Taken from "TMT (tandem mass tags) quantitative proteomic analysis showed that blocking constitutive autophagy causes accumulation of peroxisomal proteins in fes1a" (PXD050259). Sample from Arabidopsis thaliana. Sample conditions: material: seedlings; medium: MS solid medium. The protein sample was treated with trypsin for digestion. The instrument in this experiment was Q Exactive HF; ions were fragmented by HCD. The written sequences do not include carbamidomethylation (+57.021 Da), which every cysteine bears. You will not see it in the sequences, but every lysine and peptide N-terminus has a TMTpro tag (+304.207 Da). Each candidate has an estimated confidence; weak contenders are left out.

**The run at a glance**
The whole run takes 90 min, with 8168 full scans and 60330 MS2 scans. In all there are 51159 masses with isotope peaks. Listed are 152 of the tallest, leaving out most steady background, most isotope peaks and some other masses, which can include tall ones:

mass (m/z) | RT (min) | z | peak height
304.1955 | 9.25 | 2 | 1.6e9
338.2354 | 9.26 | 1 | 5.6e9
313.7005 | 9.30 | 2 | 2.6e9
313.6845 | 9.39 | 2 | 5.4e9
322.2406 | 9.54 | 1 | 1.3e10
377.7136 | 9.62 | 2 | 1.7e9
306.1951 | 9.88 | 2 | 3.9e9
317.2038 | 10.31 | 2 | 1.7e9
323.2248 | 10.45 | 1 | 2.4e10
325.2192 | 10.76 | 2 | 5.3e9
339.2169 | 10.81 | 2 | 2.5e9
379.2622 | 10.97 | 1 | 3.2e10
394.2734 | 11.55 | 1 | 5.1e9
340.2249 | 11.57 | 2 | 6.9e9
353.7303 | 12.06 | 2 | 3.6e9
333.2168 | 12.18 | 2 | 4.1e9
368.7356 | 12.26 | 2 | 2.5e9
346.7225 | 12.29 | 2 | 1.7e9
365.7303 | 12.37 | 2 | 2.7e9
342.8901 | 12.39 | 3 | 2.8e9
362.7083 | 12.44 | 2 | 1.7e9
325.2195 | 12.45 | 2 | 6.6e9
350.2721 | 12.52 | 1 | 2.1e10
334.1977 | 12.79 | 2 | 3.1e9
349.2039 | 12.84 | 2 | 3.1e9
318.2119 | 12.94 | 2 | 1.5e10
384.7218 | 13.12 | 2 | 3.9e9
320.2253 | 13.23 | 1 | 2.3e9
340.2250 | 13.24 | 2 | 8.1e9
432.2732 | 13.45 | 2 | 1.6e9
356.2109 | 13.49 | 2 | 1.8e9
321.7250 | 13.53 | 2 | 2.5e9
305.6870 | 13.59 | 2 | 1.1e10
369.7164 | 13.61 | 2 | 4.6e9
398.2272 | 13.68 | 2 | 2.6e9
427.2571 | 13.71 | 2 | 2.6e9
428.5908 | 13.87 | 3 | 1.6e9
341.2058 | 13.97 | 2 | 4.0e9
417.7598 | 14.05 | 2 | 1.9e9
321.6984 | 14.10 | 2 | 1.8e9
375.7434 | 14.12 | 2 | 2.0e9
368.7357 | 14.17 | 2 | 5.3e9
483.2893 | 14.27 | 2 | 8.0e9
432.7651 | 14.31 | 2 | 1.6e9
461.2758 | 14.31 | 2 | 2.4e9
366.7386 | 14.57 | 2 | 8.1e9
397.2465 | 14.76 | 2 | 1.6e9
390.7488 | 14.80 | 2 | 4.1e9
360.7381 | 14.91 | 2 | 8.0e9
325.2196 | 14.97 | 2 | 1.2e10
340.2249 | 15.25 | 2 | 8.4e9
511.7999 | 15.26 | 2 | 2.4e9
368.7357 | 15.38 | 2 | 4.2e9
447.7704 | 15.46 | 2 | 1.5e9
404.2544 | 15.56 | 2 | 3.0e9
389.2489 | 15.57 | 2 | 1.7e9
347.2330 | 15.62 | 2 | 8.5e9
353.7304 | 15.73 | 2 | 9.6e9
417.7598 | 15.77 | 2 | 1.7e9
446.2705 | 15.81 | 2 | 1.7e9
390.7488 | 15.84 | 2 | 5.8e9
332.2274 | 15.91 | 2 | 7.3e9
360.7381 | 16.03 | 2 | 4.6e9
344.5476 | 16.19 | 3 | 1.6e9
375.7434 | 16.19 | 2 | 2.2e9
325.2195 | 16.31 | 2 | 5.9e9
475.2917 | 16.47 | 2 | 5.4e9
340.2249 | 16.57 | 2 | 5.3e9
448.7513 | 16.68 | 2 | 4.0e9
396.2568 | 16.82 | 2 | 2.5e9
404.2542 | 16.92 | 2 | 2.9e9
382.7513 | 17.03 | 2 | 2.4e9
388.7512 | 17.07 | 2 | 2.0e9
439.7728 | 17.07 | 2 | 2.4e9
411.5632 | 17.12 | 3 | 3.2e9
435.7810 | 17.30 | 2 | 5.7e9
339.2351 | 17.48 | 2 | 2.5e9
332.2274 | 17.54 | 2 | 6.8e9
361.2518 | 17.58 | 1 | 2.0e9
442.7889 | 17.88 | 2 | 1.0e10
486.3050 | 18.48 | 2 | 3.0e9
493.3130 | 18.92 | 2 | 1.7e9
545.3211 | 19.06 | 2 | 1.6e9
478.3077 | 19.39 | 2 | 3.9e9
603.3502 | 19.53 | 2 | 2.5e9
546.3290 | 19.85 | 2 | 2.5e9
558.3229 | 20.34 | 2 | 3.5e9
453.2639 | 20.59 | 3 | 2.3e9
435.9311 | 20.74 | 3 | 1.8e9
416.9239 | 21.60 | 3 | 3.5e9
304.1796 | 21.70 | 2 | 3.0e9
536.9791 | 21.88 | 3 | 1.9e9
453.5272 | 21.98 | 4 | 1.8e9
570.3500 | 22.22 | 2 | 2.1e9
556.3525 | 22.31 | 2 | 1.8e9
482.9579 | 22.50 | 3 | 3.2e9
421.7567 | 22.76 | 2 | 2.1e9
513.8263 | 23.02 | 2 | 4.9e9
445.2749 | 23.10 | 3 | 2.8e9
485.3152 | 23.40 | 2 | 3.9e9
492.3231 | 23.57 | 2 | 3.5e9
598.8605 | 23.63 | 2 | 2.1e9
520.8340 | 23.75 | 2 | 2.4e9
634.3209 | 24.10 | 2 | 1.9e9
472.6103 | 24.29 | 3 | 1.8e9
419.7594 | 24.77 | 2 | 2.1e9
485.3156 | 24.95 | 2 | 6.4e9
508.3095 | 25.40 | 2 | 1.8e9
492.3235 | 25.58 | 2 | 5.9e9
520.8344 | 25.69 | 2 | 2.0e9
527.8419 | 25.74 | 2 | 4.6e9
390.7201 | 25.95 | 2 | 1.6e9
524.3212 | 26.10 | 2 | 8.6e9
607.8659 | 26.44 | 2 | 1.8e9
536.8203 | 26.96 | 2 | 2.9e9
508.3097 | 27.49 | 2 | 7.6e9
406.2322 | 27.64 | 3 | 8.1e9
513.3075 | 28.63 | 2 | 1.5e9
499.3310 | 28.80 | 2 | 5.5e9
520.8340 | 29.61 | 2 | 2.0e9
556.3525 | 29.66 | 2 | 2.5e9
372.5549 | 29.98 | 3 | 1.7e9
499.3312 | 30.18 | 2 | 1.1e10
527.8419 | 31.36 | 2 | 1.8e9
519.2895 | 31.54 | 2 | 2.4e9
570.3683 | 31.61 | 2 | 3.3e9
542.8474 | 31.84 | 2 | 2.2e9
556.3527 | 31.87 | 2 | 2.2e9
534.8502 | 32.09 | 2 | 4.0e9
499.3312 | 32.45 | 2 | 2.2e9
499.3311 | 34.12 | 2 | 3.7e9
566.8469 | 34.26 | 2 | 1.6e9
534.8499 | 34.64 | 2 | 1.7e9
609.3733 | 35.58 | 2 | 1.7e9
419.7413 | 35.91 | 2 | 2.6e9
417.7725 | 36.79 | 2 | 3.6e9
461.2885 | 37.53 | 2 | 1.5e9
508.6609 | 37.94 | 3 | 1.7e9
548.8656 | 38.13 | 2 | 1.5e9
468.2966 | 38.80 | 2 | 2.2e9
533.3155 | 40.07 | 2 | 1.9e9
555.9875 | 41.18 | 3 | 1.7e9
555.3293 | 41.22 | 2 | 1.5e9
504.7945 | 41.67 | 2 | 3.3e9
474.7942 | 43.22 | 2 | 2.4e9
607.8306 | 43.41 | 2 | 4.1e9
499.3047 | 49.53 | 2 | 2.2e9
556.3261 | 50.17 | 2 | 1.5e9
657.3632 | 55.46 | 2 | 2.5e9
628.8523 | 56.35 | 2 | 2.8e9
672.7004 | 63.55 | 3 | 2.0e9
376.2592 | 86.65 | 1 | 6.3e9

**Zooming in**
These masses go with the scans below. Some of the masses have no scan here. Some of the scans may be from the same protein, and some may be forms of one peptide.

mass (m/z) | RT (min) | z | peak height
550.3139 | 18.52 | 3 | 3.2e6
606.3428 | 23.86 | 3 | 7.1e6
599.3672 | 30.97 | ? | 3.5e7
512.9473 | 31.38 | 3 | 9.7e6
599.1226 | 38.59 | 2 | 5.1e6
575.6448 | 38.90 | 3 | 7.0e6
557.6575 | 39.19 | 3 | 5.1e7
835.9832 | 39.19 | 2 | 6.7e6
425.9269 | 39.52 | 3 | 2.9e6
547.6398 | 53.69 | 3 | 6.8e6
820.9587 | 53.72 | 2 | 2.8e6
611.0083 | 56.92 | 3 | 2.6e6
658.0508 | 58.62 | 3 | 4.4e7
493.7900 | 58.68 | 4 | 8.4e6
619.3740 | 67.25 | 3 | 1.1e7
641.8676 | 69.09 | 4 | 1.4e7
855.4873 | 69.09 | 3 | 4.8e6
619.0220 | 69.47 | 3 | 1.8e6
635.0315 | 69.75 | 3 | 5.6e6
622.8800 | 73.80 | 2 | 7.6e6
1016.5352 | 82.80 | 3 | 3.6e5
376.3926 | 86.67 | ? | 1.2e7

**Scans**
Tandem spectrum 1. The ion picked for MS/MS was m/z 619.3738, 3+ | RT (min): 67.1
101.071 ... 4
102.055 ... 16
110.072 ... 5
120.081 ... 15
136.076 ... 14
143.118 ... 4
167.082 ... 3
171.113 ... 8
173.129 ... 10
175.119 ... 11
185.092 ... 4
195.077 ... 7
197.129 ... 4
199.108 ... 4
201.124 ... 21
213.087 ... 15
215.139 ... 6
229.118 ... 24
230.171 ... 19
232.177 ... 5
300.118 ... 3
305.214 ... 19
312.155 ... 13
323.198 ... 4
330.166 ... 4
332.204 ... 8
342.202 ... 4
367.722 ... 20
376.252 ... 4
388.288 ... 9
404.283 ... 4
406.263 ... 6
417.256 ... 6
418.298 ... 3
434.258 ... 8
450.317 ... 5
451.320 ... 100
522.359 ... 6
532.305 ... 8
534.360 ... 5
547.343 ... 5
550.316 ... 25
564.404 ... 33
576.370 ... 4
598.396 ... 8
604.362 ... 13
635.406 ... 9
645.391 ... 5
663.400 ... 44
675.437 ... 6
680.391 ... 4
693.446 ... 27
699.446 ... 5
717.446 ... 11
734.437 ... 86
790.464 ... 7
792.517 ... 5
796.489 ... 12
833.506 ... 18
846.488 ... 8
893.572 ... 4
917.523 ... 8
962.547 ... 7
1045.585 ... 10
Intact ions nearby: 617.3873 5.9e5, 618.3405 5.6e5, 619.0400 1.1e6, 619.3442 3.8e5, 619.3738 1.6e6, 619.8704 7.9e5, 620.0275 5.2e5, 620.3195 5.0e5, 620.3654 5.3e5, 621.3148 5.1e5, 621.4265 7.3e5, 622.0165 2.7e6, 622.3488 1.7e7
Fragment ions:
- imm. E, 102.055
- internal AV-CO, 143.118
- internal AV, 171.113
- internal SI-CO, 173.129
- internal SI, 201.124
- internal VE, 229.118
- whole tag, 305.214
- internal VET-H2O, 312.155
- internal VET, 330.166
- internal VEL, 342.202
- b1, 406.263
- y1, 451.320
- b3-H2O, 532.305
- b3, 550.316
- y2, 564.404
- a4, 635.406
- b4-H2O, 645.391
- b4, 663.400
- y3-H2O, 675.437
- y3, 693.446
- b5, 734.437
- y4, 792.517
- b6, 833.506
- b7, 962.547
- b8-H2O, 1045.585
Candidate: TGSIAVETVELK with an M+1 precursor
Probability: 0.99

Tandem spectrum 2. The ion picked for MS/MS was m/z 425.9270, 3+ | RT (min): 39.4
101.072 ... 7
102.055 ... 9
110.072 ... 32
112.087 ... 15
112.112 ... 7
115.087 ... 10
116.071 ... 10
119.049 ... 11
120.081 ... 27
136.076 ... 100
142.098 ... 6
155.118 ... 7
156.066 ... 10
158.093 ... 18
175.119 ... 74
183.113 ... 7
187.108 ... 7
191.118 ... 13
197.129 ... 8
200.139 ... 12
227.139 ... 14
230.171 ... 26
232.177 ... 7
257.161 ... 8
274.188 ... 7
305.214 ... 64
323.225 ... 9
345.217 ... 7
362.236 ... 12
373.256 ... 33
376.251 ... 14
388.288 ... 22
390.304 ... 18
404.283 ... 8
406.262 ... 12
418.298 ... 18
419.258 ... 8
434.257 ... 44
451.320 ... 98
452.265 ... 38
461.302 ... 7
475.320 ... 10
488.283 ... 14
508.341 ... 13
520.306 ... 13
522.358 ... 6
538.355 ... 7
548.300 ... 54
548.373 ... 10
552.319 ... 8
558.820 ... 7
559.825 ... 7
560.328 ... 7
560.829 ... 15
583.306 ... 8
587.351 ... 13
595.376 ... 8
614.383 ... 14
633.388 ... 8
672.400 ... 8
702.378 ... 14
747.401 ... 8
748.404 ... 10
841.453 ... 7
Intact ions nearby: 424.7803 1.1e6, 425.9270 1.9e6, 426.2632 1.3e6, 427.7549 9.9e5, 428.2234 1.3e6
Fragment ions:
- imm. R-NH3, 112.087
- y1-NH3, 158.093
- y1, 175.119
- y2-NH3, 257.161
- y2, 274.188
- whole tag, 305.214
- b3++, 345.217
- y3, 373.256
- a1, 390.304
- b1, 418.298
- b5++, 452.265
- y4, 488.283
- y5, 587.351
- b3-NH3, 672.400
- y6, 702.378
- y7-NH3, 841.453
Candidate: LRDVDVVR
Probability: 0.99

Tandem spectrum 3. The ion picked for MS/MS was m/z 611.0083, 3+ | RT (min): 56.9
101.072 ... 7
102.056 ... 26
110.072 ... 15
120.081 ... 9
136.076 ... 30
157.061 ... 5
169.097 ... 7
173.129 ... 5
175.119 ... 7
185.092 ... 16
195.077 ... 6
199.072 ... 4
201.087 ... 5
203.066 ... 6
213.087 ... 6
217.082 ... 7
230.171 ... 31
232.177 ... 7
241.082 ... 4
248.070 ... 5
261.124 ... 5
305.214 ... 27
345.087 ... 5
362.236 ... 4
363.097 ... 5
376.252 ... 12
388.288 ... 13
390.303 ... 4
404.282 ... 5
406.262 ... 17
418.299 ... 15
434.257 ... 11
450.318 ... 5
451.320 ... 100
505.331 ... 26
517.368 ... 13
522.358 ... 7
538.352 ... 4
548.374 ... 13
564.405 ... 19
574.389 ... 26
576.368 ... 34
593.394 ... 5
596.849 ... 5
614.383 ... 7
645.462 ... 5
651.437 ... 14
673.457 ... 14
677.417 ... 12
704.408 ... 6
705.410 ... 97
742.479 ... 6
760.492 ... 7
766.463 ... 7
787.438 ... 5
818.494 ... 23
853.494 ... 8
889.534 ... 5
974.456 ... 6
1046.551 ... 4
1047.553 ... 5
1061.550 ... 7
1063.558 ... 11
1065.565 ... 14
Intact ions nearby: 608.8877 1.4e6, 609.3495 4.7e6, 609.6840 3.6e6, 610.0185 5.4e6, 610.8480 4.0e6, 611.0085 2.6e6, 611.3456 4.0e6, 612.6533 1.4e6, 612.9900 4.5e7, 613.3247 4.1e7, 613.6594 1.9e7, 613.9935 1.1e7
Fragment ions:
- imm. E, 102.056
- internal AE, 201.087
- internal SD, 203.066
- internal CS, 248.070
- whole tag, 305.214
- internal CSD-H2O, 345.087
- internal CSD, 363.097
- b1, 406.262
- y1, 451.320
- b2, 505.331
- a3, 548.374
- y2, 564.405
- b3, 576.368
- y3, 651.437
- a4, 677.417
- b4, 705.410
- y4, 766.463
- b5, 818.494
- y5, 853.494
- b7-H2O, 1047.553
- b7, 1065.565
Candidate: TVAEICSDSLK
Probability: 0.99

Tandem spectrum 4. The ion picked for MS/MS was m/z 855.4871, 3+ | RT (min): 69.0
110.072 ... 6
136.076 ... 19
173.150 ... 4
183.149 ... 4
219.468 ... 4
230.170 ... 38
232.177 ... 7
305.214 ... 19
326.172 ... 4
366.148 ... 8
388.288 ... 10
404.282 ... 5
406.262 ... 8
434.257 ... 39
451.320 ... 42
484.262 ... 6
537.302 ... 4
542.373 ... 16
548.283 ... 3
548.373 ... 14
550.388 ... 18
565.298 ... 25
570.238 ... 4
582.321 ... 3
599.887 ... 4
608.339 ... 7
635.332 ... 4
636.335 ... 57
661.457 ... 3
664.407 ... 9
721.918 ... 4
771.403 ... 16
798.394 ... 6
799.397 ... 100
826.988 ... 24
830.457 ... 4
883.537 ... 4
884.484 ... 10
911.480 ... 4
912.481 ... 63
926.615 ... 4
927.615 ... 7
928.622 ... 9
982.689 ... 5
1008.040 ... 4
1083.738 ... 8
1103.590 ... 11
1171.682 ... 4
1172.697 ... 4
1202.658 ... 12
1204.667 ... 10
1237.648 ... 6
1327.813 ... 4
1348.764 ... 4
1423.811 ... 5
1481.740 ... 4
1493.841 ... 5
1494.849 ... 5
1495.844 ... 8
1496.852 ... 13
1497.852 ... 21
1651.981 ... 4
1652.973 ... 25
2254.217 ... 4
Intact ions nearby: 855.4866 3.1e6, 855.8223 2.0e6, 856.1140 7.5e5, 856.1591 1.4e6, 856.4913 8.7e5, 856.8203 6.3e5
Fragment ions:
- imm. Y, 136.076
- whole tag, 305.214
- internal PLD, 326.172
- internal MAY, 366.148
- a1, 406.262
- b1, 434.257
- y1, 451.320
- a2, 537.302
- y4++, 542.373
- y2, 550.388
- b2, 565.298
- internal PLDED, 570.238
- y5++, 599.887
- a3, 608.339
- b3, 636.335
- y6++, 664.407
- y7++, 721.918
- a4, 771.403
- b4, 799.397
- y9++, 826.988
- y10++, 883.537
- a5, 884.484
- b5, 912.481
- y3, 982.689
- b12++, 1008.040
- y4, 1083.738
- b8, 1237.648
- y6, 1327.813
- y9, 1652.973
Candidate: EMAYIPLDEDTKVK
Probability: 0.99

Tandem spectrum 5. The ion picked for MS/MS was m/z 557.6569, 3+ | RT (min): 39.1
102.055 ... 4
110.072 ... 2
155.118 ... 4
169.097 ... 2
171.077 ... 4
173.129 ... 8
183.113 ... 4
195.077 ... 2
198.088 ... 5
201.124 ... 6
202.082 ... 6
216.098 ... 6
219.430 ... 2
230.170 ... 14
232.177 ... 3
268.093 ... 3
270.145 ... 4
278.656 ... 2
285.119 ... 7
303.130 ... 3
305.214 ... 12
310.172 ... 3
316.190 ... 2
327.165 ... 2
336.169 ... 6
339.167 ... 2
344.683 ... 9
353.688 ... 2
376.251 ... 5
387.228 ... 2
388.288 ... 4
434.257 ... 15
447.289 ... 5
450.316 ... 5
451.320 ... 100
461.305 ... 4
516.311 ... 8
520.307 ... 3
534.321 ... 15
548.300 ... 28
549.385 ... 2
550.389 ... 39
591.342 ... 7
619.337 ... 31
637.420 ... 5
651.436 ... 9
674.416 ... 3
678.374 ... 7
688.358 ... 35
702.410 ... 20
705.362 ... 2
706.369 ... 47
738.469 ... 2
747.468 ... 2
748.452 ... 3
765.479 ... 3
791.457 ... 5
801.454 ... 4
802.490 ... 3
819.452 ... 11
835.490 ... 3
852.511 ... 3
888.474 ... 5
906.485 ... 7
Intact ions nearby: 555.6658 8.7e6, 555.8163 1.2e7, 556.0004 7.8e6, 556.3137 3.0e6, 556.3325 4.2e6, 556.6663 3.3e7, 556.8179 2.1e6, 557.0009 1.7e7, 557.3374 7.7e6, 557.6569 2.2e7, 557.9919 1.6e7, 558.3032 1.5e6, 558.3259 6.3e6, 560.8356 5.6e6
Fragment ions:
- imm. E, 102.055
- internal SL-CO, 173.129
- internal SL-H2O, 183.113
- internal NT-H2O, 198.088
- internal SL, 201.124
- internal SN, 202.082
- internal NT, 216.098
- internal SNT-H2O, 285.119
- internal SNT, 303.130
- whole tag, 305.214
- b1, 434.257
- y1, 451.320
- a2, 520.307
- b2, 548.300
- y2, 550.389
- a3, 591.342
- b3, 619.337
- y3, 651.436
- a4, 678.374
- b4-H2O, 688.358
- b4, 706.369
- y4-H2O, 747.468
- y4-NH3, 748.452
- y4, 765.479
- a5, 791.457
- b5, 819.452
- y5-NH3, 835.490
- y5, 852.511
- b6-H2O, 888.474
- b6, 906.485
Candidate: ENASLSNTVK
Probability: 0.99

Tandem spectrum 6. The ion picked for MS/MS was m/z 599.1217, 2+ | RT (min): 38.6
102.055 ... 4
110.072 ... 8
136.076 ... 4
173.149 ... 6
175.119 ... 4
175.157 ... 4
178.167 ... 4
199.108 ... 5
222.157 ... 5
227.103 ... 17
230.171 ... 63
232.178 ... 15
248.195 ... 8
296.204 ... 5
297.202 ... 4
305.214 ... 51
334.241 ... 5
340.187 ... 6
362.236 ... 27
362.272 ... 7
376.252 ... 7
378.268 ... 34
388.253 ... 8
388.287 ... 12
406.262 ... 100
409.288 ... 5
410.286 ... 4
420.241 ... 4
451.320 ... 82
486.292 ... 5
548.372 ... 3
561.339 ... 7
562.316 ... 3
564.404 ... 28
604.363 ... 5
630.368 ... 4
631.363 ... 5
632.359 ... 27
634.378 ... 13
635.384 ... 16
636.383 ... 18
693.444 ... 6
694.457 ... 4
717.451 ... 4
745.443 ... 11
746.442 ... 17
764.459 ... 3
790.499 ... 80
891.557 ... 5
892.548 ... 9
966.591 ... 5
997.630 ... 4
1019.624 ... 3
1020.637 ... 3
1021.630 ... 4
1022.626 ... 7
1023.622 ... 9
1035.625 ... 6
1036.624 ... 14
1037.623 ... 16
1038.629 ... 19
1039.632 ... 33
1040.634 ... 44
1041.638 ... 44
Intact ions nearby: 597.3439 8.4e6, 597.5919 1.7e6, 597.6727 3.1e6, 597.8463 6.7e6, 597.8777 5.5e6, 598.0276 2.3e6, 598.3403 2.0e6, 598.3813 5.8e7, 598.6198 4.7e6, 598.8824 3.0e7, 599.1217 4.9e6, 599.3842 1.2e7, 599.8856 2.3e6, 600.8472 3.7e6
Fragment ions: no assignments
Candidate: no reliable match

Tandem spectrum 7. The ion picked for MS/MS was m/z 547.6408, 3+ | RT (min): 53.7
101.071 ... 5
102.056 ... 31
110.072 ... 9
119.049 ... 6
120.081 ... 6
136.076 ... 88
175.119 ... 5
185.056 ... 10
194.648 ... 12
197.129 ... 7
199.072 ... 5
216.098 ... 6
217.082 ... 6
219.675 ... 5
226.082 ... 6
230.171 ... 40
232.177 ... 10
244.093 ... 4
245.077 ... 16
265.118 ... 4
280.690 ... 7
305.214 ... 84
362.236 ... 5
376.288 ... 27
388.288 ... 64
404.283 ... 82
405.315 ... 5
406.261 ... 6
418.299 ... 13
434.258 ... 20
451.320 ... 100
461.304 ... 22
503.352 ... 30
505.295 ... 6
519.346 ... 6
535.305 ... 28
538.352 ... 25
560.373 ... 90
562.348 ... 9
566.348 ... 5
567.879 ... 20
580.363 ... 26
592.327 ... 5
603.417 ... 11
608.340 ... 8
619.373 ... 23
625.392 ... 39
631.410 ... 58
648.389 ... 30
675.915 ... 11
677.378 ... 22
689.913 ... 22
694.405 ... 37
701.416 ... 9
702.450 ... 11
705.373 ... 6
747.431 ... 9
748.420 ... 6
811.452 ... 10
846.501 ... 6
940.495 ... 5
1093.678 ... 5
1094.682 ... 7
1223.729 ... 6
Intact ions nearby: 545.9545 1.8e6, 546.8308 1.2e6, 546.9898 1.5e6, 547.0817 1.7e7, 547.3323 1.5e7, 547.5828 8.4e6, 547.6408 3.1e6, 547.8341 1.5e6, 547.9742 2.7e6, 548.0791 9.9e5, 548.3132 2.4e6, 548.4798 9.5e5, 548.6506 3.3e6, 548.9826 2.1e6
Fragment ions:
- imm. E, 102.056
- imm. Y, 136.076
- whole tag, 305.214
- b1, 406.261
- y1, 451.320
- b2, 535.305
- y2, 538.352
- b3, 648.389
- y3, 701.416
- b4, 811.452
- b5, 940.495
Candidate: TELYEYSK
Probability: 0.99
Probable second peptide in the scan: VVGAAKDEINEK [z=4] - b2 503.352, b3 560.373, y2 580.363, b4 631.410, y3 694.405, b5 702.450

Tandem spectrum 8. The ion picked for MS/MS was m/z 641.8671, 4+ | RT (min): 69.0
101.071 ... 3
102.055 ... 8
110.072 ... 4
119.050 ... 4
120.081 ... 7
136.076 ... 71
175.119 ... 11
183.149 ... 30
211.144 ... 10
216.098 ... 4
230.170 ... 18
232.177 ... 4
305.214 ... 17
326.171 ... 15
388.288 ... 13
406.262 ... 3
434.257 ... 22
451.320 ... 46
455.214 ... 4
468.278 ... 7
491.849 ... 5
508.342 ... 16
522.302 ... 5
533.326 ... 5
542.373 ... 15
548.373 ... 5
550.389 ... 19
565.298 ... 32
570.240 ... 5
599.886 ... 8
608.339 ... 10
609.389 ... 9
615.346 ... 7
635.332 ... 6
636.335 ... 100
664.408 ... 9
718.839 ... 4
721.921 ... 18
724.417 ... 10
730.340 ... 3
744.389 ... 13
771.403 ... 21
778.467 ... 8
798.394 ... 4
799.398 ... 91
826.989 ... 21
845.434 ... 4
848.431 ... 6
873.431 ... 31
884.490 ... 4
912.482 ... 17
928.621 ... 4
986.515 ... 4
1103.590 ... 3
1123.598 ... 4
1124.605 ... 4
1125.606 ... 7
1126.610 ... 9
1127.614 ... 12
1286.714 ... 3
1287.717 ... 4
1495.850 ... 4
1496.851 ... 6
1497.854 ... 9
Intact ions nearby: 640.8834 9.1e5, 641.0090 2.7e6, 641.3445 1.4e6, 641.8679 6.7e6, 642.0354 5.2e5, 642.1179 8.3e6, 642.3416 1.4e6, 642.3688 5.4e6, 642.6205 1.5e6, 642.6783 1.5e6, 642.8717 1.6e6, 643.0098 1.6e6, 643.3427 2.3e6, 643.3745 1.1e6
Same neutral mass as scan 4, at another charge and at about the same time. The peaks in common include that scan's b5, y1, y2, y4++, y5++, y6++, y7++ and y9++.
Fragment ions:
- imm. E, 102.055
- imm. Y, 136.076
- internal IP-CO, 183.149
- internal IP, 211.144
- whole tag, 305.214
- internal PLD, 326.171
- a1, 406.262
- b1, 434.257
- y1, 451.320
- internal PLDE, 455.214
- y3++, 491.849
- y4++, 542.373
- y2, 550.389
- b2, 565.298
- internal PLDED, 570.240
- y5++, 599.886
- a3, 608.339
- b3, 636.335
- y6++, 664.408
- y7++, 721.921
- a4, 771.403
- y8++, 778.467
- b4, 799.398
- y9++, 826.989
- a5, 884.490
- b5, 912.482
Candidate: EMAYIPLDEDTKVK
Probability: 0.99

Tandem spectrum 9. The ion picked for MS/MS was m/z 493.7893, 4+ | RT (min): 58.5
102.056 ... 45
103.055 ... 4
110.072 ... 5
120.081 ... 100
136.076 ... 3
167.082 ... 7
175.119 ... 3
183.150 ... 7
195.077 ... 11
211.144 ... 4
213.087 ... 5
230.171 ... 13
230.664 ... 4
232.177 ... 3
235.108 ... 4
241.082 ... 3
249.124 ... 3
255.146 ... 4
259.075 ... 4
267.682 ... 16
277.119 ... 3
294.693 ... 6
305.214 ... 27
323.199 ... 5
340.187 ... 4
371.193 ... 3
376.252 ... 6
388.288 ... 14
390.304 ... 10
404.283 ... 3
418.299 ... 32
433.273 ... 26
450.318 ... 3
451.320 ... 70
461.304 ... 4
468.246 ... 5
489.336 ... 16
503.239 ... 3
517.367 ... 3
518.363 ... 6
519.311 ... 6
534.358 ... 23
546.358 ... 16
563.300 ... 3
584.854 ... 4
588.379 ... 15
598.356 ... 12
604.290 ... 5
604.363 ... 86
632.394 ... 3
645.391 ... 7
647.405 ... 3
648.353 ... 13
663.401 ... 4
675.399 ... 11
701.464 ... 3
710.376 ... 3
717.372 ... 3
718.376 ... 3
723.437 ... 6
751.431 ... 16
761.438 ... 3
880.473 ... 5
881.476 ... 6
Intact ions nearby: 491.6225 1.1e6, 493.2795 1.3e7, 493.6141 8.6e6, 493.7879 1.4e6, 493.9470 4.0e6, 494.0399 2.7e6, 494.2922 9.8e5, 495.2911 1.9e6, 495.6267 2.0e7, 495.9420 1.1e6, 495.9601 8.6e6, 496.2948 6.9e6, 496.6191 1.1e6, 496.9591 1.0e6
Fragment ions:
- imm. E, 102.056
- imm. H, 110.072
- y2++, 294.693
- whole tag, 305.214
- internal EPL, 340.187
- internal LEQ, 371.193
- b1, 376.252
- b2, 433.273
- y1, 451.320
- internal PLEQ, 468.246
- a3, 518.363
- b3, 546.358
- y7++, 584.854
- y2, 588.379
- a4, 647.405
- b4, 675.399
- y3, 701.464
- y10-H2O++, 761.438
Candidate: AGLEEPLEQIHK
Probability: 0.99

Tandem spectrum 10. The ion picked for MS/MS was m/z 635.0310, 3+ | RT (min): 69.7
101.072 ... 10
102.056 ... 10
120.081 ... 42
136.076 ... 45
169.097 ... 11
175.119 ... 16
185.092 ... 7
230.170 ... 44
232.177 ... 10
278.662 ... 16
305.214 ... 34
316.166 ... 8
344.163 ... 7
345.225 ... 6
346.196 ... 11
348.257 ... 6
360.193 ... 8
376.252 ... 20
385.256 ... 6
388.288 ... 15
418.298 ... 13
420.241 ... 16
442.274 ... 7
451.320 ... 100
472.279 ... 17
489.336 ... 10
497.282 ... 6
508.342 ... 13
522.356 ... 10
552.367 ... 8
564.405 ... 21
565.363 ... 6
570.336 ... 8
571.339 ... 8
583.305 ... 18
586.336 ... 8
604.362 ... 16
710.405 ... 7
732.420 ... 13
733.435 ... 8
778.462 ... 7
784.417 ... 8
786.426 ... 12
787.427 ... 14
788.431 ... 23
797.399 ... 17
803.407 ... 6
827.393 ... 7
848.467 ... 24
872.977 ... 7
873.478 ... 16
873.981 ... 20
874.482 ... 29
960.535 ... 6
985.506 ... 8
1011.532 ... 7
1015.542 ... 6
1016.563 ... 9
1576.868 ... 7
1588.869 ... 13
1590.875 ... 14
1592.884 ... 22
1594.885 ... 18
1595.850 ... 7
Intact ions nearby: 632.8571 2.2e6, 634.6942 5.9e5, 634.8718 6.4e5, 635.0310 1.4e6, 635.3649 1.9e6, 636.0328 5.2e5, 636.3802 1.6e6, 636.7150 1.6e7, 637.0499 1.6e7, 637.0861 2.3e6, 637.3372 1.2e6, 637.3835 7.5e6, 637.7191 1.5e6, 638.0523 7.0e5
Fragment ions: no assignments
Candidate: unidentified

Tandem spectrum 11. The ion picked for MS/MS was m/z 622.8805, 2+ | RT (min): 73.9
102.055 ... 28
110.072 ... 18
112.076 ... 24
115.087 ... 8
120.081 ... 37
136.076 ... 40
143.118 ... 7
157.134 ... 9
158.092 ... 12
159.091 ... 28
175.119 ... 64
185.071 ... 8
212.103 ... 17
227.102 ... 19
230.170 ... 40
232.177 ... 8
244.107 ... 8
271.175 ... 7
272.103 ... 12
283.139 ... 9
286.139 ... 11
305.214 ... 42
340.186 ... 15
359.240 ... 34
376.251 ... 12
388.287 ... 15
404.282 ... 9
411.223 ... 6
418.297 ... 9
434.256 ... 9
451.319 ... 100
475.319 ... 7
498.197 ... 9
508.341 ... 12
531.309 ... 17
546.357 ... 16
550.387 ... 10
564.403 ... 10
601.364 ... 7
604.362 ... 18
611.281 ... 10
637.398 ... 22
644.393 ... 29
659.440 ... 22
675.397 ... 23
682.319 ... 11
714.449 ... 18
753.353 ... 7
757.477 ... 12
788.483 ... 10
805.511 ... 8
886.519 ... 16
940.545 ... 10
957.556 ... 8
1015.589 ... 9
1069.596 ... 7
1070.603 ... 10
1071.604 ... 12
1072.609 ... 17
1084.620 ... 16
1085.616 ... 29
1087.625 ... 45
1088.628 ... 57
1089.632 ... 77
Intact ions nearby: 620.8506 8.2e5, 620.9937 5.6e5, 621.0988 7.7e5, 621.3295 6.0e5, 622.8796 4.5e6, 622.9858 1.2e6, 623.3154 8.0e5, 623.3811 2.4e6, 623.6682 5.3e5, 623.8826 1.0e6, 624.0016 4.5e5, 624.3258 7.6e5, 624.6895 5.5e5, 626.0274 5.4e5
Fragment ions:
- imm. E, 102.055
- y1-NH3, 158.092
- y1, 175.119
- whole tag, 305.214
- b1, 434.256
- b2, 531.309
- y5, 601.364
- b3, 644.393
- y6, 714.449
- b4, 757.477
Candidate: EPLLALER
Probability: 0.50

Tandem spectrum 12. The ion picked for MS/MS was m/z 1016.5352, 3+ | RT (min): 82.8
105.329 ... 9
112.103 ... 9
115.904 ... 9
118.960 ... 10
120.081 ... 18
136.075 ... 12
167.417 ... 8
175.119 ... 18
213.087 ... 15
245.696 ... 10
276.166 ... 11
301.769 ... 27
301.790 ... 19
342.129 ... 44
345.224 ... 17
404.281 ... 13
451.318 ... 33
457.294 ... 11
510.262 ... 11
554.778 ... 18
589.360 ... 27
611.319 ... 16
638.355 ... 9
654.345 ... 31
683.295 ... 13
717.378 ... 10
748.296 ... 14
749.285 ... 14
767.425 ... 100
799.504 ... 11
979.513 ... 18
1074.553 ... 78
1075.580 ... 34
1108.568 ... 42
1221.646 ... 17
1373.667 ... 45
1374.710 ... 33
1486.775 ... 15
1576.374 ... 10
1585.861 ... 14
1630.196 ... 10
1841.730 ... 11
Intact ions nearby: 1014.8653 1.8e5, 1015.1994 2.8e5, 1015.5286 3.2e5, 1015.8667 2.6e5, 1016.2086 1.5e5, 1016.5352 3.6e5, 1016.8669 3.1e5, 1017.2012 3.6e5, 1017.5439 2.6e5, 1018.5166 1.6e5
Fragment ions:
- imm. F, 120.081
- y1, 175.119
- internal PD, 213.087
- internal PDE, 342.129
- y3, 345.224
- b3, 654.345
- b4, 767.425
- b6, 979.513
- y9, 1074.553
- b7, 1108.568
- b8, 1221.646
- y12, 1373.667
- y13, 1486.775
Candidate: SFDLPDELLQVLPSDPFEQLDVAR
Probability: 0.90

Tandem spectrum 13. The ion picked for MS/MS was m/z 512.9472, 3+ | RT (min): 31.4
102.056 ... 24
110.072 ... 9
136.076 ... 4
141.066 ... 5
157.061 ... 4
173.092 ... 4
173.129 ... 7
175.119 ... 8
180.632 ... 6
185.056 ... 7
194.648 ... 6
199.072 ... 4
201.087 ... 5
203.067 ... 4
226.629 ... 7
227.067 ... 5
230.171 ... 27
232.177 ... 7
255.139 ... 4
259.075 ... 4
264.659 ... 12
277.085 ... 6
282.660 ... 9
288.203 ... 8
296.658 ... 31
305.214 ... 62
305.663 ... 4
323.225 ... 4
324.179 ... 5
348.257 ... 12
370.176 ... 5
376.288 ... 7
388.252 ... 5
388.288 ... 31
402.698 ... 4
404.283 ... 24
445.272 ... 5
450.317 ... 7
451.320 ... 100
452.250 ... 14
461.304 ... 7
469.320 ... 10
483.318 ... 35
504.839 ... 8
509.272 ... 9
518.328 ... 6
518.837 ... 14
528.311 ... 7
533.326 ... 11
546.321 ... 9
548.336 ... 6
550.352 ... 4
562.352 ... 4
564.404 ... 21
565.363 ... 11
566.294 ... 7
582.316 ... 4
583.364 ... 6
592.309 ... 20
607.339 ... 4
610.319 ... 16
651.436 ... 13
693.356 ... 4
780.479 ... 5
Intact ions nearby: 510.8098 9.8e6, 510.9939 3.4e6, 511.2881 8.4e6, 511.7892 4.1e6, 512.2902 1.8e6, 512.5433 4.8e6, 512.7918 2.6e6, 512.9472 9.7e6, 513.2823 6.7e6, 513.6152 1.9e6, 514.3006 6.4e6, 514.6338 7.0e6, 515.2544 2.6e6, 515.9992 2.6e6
Fragment ions:
- imm. E, 102.056
- whole tag, 305.214
- b2-CH4SO, 445.272
- y1, 451.320
- b1, 452.250
- b2, 509.272
- b3-CH4SO, 546.321
- y2, 564.404
- b3-H2O, 592.309
- b3, 610.319
- y3, 651.436
- b4-CH4SO, 693.356
- y4, 780.479
Candidate: M(+15.99)GTM(+15.99)ESLK
Probability: 0.99

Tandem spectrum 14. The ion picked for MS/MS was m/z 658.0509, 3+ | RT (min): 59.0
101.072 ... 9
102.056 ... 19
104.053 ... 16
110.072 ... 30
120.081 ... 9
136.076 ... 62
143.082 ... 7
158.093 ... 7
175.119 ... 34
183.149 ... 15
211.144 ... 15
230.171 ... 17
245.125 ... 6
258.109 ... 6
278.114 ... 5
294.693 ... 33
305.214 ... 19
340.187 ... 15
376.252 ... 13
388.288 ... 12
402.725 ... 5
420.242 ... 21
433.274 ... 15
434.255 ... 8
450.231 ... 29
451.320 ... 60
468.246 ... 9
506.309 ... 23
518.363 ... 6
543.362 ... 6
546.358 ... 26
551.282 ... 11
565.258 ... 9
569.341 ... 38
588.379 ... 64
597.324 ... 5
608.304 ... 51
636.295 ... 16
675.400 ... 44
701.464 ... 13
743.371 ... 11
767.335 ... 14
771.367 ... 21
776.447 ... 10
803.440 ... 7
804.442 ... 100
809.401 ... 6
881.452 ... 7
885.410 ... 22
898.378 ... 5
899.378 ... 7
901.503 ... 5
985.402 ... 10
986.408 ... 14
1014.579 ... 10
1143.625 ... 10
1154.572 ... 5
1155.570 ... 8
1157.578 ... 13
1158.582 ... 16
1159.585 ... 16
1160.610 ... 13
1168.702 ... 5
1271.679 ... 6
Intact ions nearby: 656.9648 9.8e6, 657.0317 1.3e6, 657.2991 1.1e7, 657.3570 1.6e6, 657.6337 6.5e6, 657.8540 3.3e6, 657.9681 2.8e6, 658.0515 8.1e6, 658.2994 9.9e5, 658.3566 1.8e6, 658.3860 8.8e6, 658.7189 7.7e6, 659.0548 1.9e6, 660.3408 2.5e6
The same neutral mass as scan 9, at another charge and at about the same time. Recurring here: that scan's b1, b2, b3, b4, y1, y2, y2++ and y3.
Fragment ions:
- imm. Q, 101.072
- imm. E, 102.056
- imm. H, 110.072
- y2++, 294.693
- whole tag, 305.214
- internal EPL, 340.187
- b1, 376.252
- b2, 433.274
- y1, 451.320
- internal PLEQ, 468.246
- a3, 518.363
- b3, 546.358
- y2, 588.379
- b4, 675.400
- y3, 701.464
- a5, 776.447
- b5, 804.442
- b6, 901.503
- b7, 1014.579
- b8, 1143.625
- y7, 1168.702
- b9, 1271.679
Candidate: AGLEEPLEQIHK
Probability: 0.99

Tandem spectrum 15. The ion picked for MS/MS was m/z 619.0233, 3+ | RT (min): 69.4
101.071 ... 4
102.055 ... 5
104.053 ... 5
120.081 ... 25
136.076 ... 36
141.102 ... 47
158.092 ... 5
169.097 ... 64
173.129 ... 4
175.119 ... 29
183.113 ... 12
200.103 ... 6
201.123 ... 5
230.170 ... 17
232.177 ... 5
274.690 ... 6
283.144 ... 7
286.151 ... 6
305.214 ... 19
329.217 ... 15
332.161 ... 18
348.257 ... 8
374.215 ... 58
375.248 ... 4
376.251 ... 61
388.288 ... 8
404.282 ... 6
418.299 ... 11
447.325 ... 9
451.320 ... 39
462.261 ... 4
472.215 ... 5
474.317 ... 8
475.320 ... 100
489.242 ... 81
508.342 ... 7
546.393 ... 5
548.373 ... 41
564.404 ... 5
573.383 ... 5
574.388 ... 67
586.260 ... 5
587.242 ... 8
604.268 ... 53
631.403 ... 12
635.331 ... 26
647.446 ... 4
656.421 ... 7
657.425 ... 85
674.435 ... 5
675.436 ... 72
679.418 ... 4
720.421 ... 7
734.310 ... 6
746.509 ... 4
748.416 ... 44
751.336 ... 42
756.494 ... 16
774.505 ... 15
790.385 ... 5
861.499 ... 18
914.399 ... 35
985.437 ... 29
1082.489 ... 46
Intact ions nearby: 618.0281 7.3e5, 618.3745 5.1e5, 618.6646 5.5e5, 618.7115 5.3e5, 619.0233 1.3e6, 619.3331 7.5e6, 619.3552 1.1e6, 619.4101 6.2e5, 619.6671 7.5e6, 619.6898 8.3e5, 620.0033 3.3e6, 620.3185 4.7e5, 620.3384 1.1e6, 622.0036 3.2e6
Fragment ions:
- imm. M, 104.053
- y2++, 274.690
- whole tag, 305.214
- y1, 451.320
- y2, 548.373
- b4, 635.331
- y3, 679.418
- a5, 720.421
- b5, 748.416
- b6, 861.499
Candidate: GDTGLLVTDMPK
Probability: 0.90

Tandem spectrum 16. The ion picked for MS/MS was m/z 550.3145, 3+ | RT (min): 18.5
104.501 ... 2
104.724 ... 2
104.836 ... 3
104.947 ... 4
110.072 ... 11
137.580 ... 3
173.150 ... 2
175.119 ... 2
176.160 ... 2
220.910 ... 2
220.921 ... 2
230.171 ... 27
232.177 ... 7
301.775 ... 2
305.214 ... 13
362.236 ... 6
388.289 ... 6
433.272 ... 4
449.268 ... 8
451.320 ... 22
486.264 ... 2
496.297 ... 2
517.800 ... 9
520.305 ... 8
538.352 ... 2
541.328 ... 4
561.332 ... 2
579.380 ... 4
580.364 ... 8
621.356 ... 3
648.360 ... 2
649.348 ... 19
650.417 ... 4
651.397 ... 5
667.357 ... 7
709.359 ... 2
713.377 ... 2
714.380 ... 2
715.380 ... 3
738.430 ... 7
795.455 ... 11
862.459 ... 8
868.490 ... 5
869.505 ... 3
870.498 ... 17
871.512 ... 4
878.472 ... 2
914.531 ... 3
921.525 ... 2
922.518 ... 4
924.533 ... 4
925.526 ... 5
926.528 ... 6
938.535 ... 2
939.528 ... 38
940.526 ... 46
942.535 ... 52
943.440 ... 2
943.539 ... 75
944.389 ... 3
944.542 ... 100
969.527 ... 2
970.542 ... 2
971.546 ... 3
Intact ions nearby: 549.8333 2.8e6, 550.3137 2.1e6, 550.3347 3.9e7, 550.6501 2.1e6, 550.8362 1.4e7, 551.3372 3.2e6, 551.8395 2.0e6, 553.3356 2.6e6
Fragment ions:
- imm. H, 110.072
- whole tag, 305.214
- b1, 433.272
- y1, 451.320
- b2, 561.332
- y2, 579.380
- b3, 648.360
- y3, 650.417
- b5, 862.459
Candidate: QQSVDHAQK
Probability: 0.90

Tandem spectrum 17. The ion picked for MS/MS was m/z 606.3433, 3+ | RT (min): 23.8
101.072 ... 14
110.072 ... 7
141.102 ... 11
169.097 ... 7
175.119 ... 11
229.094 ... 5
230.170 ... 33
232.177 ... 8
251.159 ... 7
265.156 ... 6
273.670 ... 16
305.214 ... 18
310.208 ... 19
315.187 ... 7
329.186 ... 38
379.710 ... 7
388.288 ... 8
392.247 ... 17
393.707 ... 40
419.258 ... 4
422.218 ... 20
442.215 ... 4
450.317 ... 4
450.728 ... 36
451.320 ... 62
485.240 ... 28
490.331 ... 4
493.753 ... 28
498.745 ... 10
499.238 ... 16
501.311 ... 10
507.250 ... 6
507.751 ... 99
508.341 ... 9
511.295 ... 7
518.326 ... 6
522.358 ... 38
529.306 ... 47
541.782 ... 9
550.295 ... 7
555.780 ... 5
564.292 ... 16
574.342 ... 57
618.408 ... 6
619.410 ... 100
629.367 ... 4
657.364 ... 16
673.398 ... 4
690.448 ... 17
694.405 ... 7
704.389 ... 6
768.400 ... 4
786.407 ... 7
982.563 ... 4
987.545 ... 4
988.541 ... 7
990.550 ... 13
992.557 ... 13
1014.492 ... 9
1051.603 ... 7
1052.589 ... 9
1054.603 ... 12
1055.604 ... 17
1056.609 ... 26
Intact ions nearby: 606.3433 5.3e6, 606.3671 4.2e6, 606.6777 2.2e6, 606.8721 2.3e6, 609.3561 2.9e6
Fragment ions:
- imm. Q, 101.072
- imm. H, 110.072
- internal AP-CO, 141.102
- internal AP, 169.097
- internal GGN, 229.094
- b2++, 265.156
- whole tag, 305.214
- y3++, 310.208
- b3++, 329.186
- b1, 392.247
- b4++, 393.707
- b5++, 422.218
- b6-NH3++, 442.215
- b6++, 450.728
- y1, 451.320
- b7-H2O++, 498.745
- b7-NH3++, 499.238
- a2, 501.311
- b7++, 507.751
- b2-H2O, 511.295
- y2, 522.358
- b2, 529.306
- b8-NH3++, 555.780
- b8++, 564.292
- y3, 619.410
- a3, 629.367
- b3, 657.364
- y4, 690.448
- y11-H2O++, 704.389
- b4-H2O, 768.400
- b4, 786.407
- b7, 1014.492
Candidate: SHQEGGNLAPAK
Probability: 0.99

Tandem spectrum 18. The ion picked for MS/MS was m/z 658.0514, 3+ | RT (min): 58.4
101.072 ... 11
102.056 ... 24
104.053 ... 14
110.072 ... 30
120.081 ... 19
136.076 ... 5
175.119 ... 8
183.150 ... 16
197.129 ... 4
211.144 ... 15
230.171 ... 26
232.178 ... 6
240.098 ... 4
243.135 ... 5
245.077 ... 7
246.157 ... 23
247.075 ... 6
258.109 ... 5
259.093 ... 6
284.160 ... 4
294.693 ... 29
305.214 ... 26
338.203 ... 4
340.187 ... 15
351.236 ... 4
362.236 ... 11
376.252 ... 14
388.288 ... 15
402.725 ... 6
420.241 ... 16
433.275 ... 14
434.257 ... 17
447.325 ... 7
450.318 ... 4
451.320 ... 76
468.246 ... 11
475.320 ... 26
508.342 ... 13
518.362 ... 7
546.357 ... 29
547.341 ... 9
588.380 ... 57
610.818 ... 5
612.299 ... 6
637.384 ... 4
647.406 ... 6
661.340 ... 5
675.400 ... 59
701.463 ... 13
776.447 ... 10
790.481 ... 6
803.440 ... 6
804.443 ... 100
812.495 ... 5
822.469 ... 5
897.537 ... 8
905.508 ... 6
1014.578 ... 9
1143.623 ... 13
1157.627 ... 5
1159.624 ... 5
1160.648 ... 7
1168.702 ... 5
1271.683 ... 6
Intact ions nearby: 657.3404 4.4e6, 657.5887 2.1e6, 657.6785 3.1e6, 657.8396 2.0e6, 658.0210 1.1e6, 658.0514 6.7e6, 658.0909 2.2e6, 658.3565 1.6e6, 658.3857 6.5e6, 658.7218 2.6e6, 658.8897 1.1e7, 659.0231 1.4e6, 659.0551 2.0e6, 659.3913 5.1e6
Same precursor as scan 14. Recurring here: that scan's b7, b8, b9, y1, y2, y2++, y3 and y7.
Fragment ions:
- imm. Q, 101.072
- imm. E, 102.056
- imm. H, 110.072
- internal PL-CO, 183.150
- internal PL, 211.144
- internal EQ-H2O, 240.098
- internal LE, 243.135
- internal EQ, 258.109
- internal EE, 259.093
- y2++, 294.693
- whole tag, 305.214
- internal EPL, 340.187
- y3++, 351.236
- b1, 376.252
- b2, 433.275
- y1, 451.320
- internal PLEQ, 468.246
- a3, 518.362
- b3, 546.357
- y2, 588.380
- a4, 647.406
- b4, 675.400
- y3, 701.463
- a5, 776.447
- b5, 804.443
- y4-NH3, 812.495
- b7, 1014.578
- b8, 1143.623
- y7, 1168.702
- b9, 1271.683
Candidate: AGLEEPLEQIHK
Probability: 0.99

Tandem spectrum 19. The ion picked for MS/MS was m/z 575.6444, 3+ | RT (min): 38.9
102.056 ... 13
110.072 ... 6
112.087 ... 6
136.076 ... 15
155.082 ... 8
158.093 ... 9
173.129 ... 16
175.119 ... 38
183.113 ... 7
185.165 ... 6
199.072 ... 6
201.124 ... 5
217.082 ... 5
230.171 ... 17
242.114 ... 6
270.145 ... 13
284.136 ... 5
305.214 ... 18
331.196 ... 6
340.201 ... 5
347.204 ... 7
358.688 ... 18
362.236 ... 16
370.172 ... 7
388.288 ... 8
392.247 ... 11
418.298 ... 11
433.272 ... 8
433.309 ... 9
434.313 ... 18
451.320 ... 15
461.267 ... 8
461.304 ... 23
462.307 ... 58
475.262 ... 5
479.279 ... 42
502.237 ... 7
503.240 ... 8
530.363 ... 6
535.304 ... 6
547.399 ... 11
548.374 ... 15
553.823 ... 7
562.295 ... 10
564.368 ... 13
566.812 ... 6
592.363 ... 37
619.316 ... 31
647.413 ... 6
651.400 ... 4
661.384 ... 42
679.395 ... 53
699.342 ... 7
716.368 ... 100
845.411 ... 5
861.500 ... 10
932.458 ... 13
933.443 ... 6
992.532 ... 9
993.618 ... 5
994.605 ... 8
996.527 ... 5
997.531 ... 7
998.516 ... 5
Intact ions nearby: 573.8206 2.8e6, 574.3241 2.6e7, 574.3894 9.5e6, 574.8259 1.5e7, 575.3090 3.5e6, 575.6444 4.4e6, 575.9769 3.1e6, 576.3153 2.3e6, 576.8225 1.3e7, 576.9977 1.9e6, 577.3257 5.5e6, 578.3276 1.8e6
Fragment ions:
- imm. E, 102.056
- imm. R-NH3, 112.087
- internal PG, 155.082
- y1-NH3, 158.093
- internal SI-CO, 173.129
- y1, 175.119
- internal SI-H2O, 183.113
- internal SE-H2O, 199.072
- internal SI, 201.124
- internal SE, 217.082
- internal PGS, 242.114
- whole tag, 305.214
- y3, 347.204
- y7++, 358.688
- internal PGSQ, 370.172
- b1, 392.247
- b2-H2O, 461.267
- y4, 475.262
- b2, 479.279
- y5, 562.295
- a3, 564.368
- b3, 592.363
- y6, 619.316
- a4, 651.400
- b4-H2O, 661.384
- b4, 679.395
- y7-NH3, 699.342
- y7, 716.368
- y8, 845.411
- b6-H2O, 861.500
Candidate: SSISISEPGSQTAR with an M+1 precursor
Probability: 0.99

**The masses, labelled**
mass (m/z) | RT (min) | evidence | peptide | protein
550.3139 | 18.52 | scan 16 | QQSVDHAQK | MAG5
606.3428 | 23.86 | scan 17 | SHQEGGNLAPAK | MAG5
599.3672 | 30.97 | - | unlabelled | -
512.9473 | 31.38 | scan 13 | M(+15.99)GTM(+15.99)ESLK | AATP1 (or a close relative)
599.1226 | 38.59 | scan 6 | unlabelled | -
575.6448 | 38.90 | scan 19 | SSISISEPGSQTAR with an M+1 precursor | At4g15545
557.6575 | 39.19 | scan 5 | ENASLSNTVK | At4g15545
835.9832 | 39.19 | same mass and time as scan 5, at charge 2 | ENASLSNTVK | At4g15545
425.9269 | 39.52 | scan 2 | LRDVDVVR | MAG5
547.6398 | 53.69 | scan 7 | TELYEYSK | MAG5 (or a close relative)
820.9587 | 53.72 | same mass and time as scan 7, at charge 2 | TELYEYSK | MAG5 (or a close relative)
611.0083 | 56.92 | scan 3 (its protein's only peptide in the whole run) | TVAEICSDSLK | SAE1A (rests on one peptide)
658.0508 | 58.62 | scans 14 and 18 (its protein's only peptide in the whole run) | AGLEEPLEQIHK | RPS20A (rests on one peptide)
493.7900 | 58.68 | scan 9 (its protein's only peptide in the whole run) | AGLEEPLEQIHK | RPS20A (rests on one peptide)
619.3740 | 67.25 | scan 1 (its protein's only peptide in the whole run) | TGSIAVETVELK with an M+1 precursor | RDP1 (rests on one peptide)
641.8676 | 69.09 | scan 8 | EMAYIPLDEDTKVK | AATP1 (or a close relative)
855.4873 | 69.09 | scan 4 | EMAYIPLDEDTKVK | AATP1 (or a close relative)
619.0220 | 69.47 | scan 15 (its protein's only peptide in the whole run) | GDTGLLVTDMPK | RDP1 (rests on one peptide)
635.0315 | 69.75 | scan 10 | unlabelled | -
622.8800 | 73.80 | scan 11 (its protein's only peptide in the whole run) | EPLLALER (uncertain) | LPXK, if the peptide is right (rests on one peptide)
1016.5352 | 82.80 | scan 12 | SFDLPDELLQVLPSDPFEQLDVAR | At4g15545
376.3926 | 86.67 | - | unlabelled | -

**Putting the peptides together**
- Scans 1 and 15: 2 peptides of Ribosome assembly factor mrt4 (RDP1, Q94AK8). These scans cover residues 99-110 and 128-139 of its 235 residues.
- Scans 2, 7, 16 and 17: 4 peptides of Protein transport protein SEC16A homolog (MAG5, Q9FGK9). These scans cover residues 110-117, 492-500, 867-874 and 941-952 of its 1350 residues. 1 of the peptides could also come from a close relative.
- Scans 4, 8 and 13: 2 peptides of ADP,ATP carrier protein 1, chloroplastic (AATP1, Q39002). These scans cover residues 353-360 and 501-514 of its 624 residues. Each could also come from a close relative.
- Scans 5, 12 and 19: 3 peptides of Uncharacterized protein At4g15545 (At4g15545, Q93W28). These scans cover residues 21-44, 110-119 and 255-268 of its 337 residues.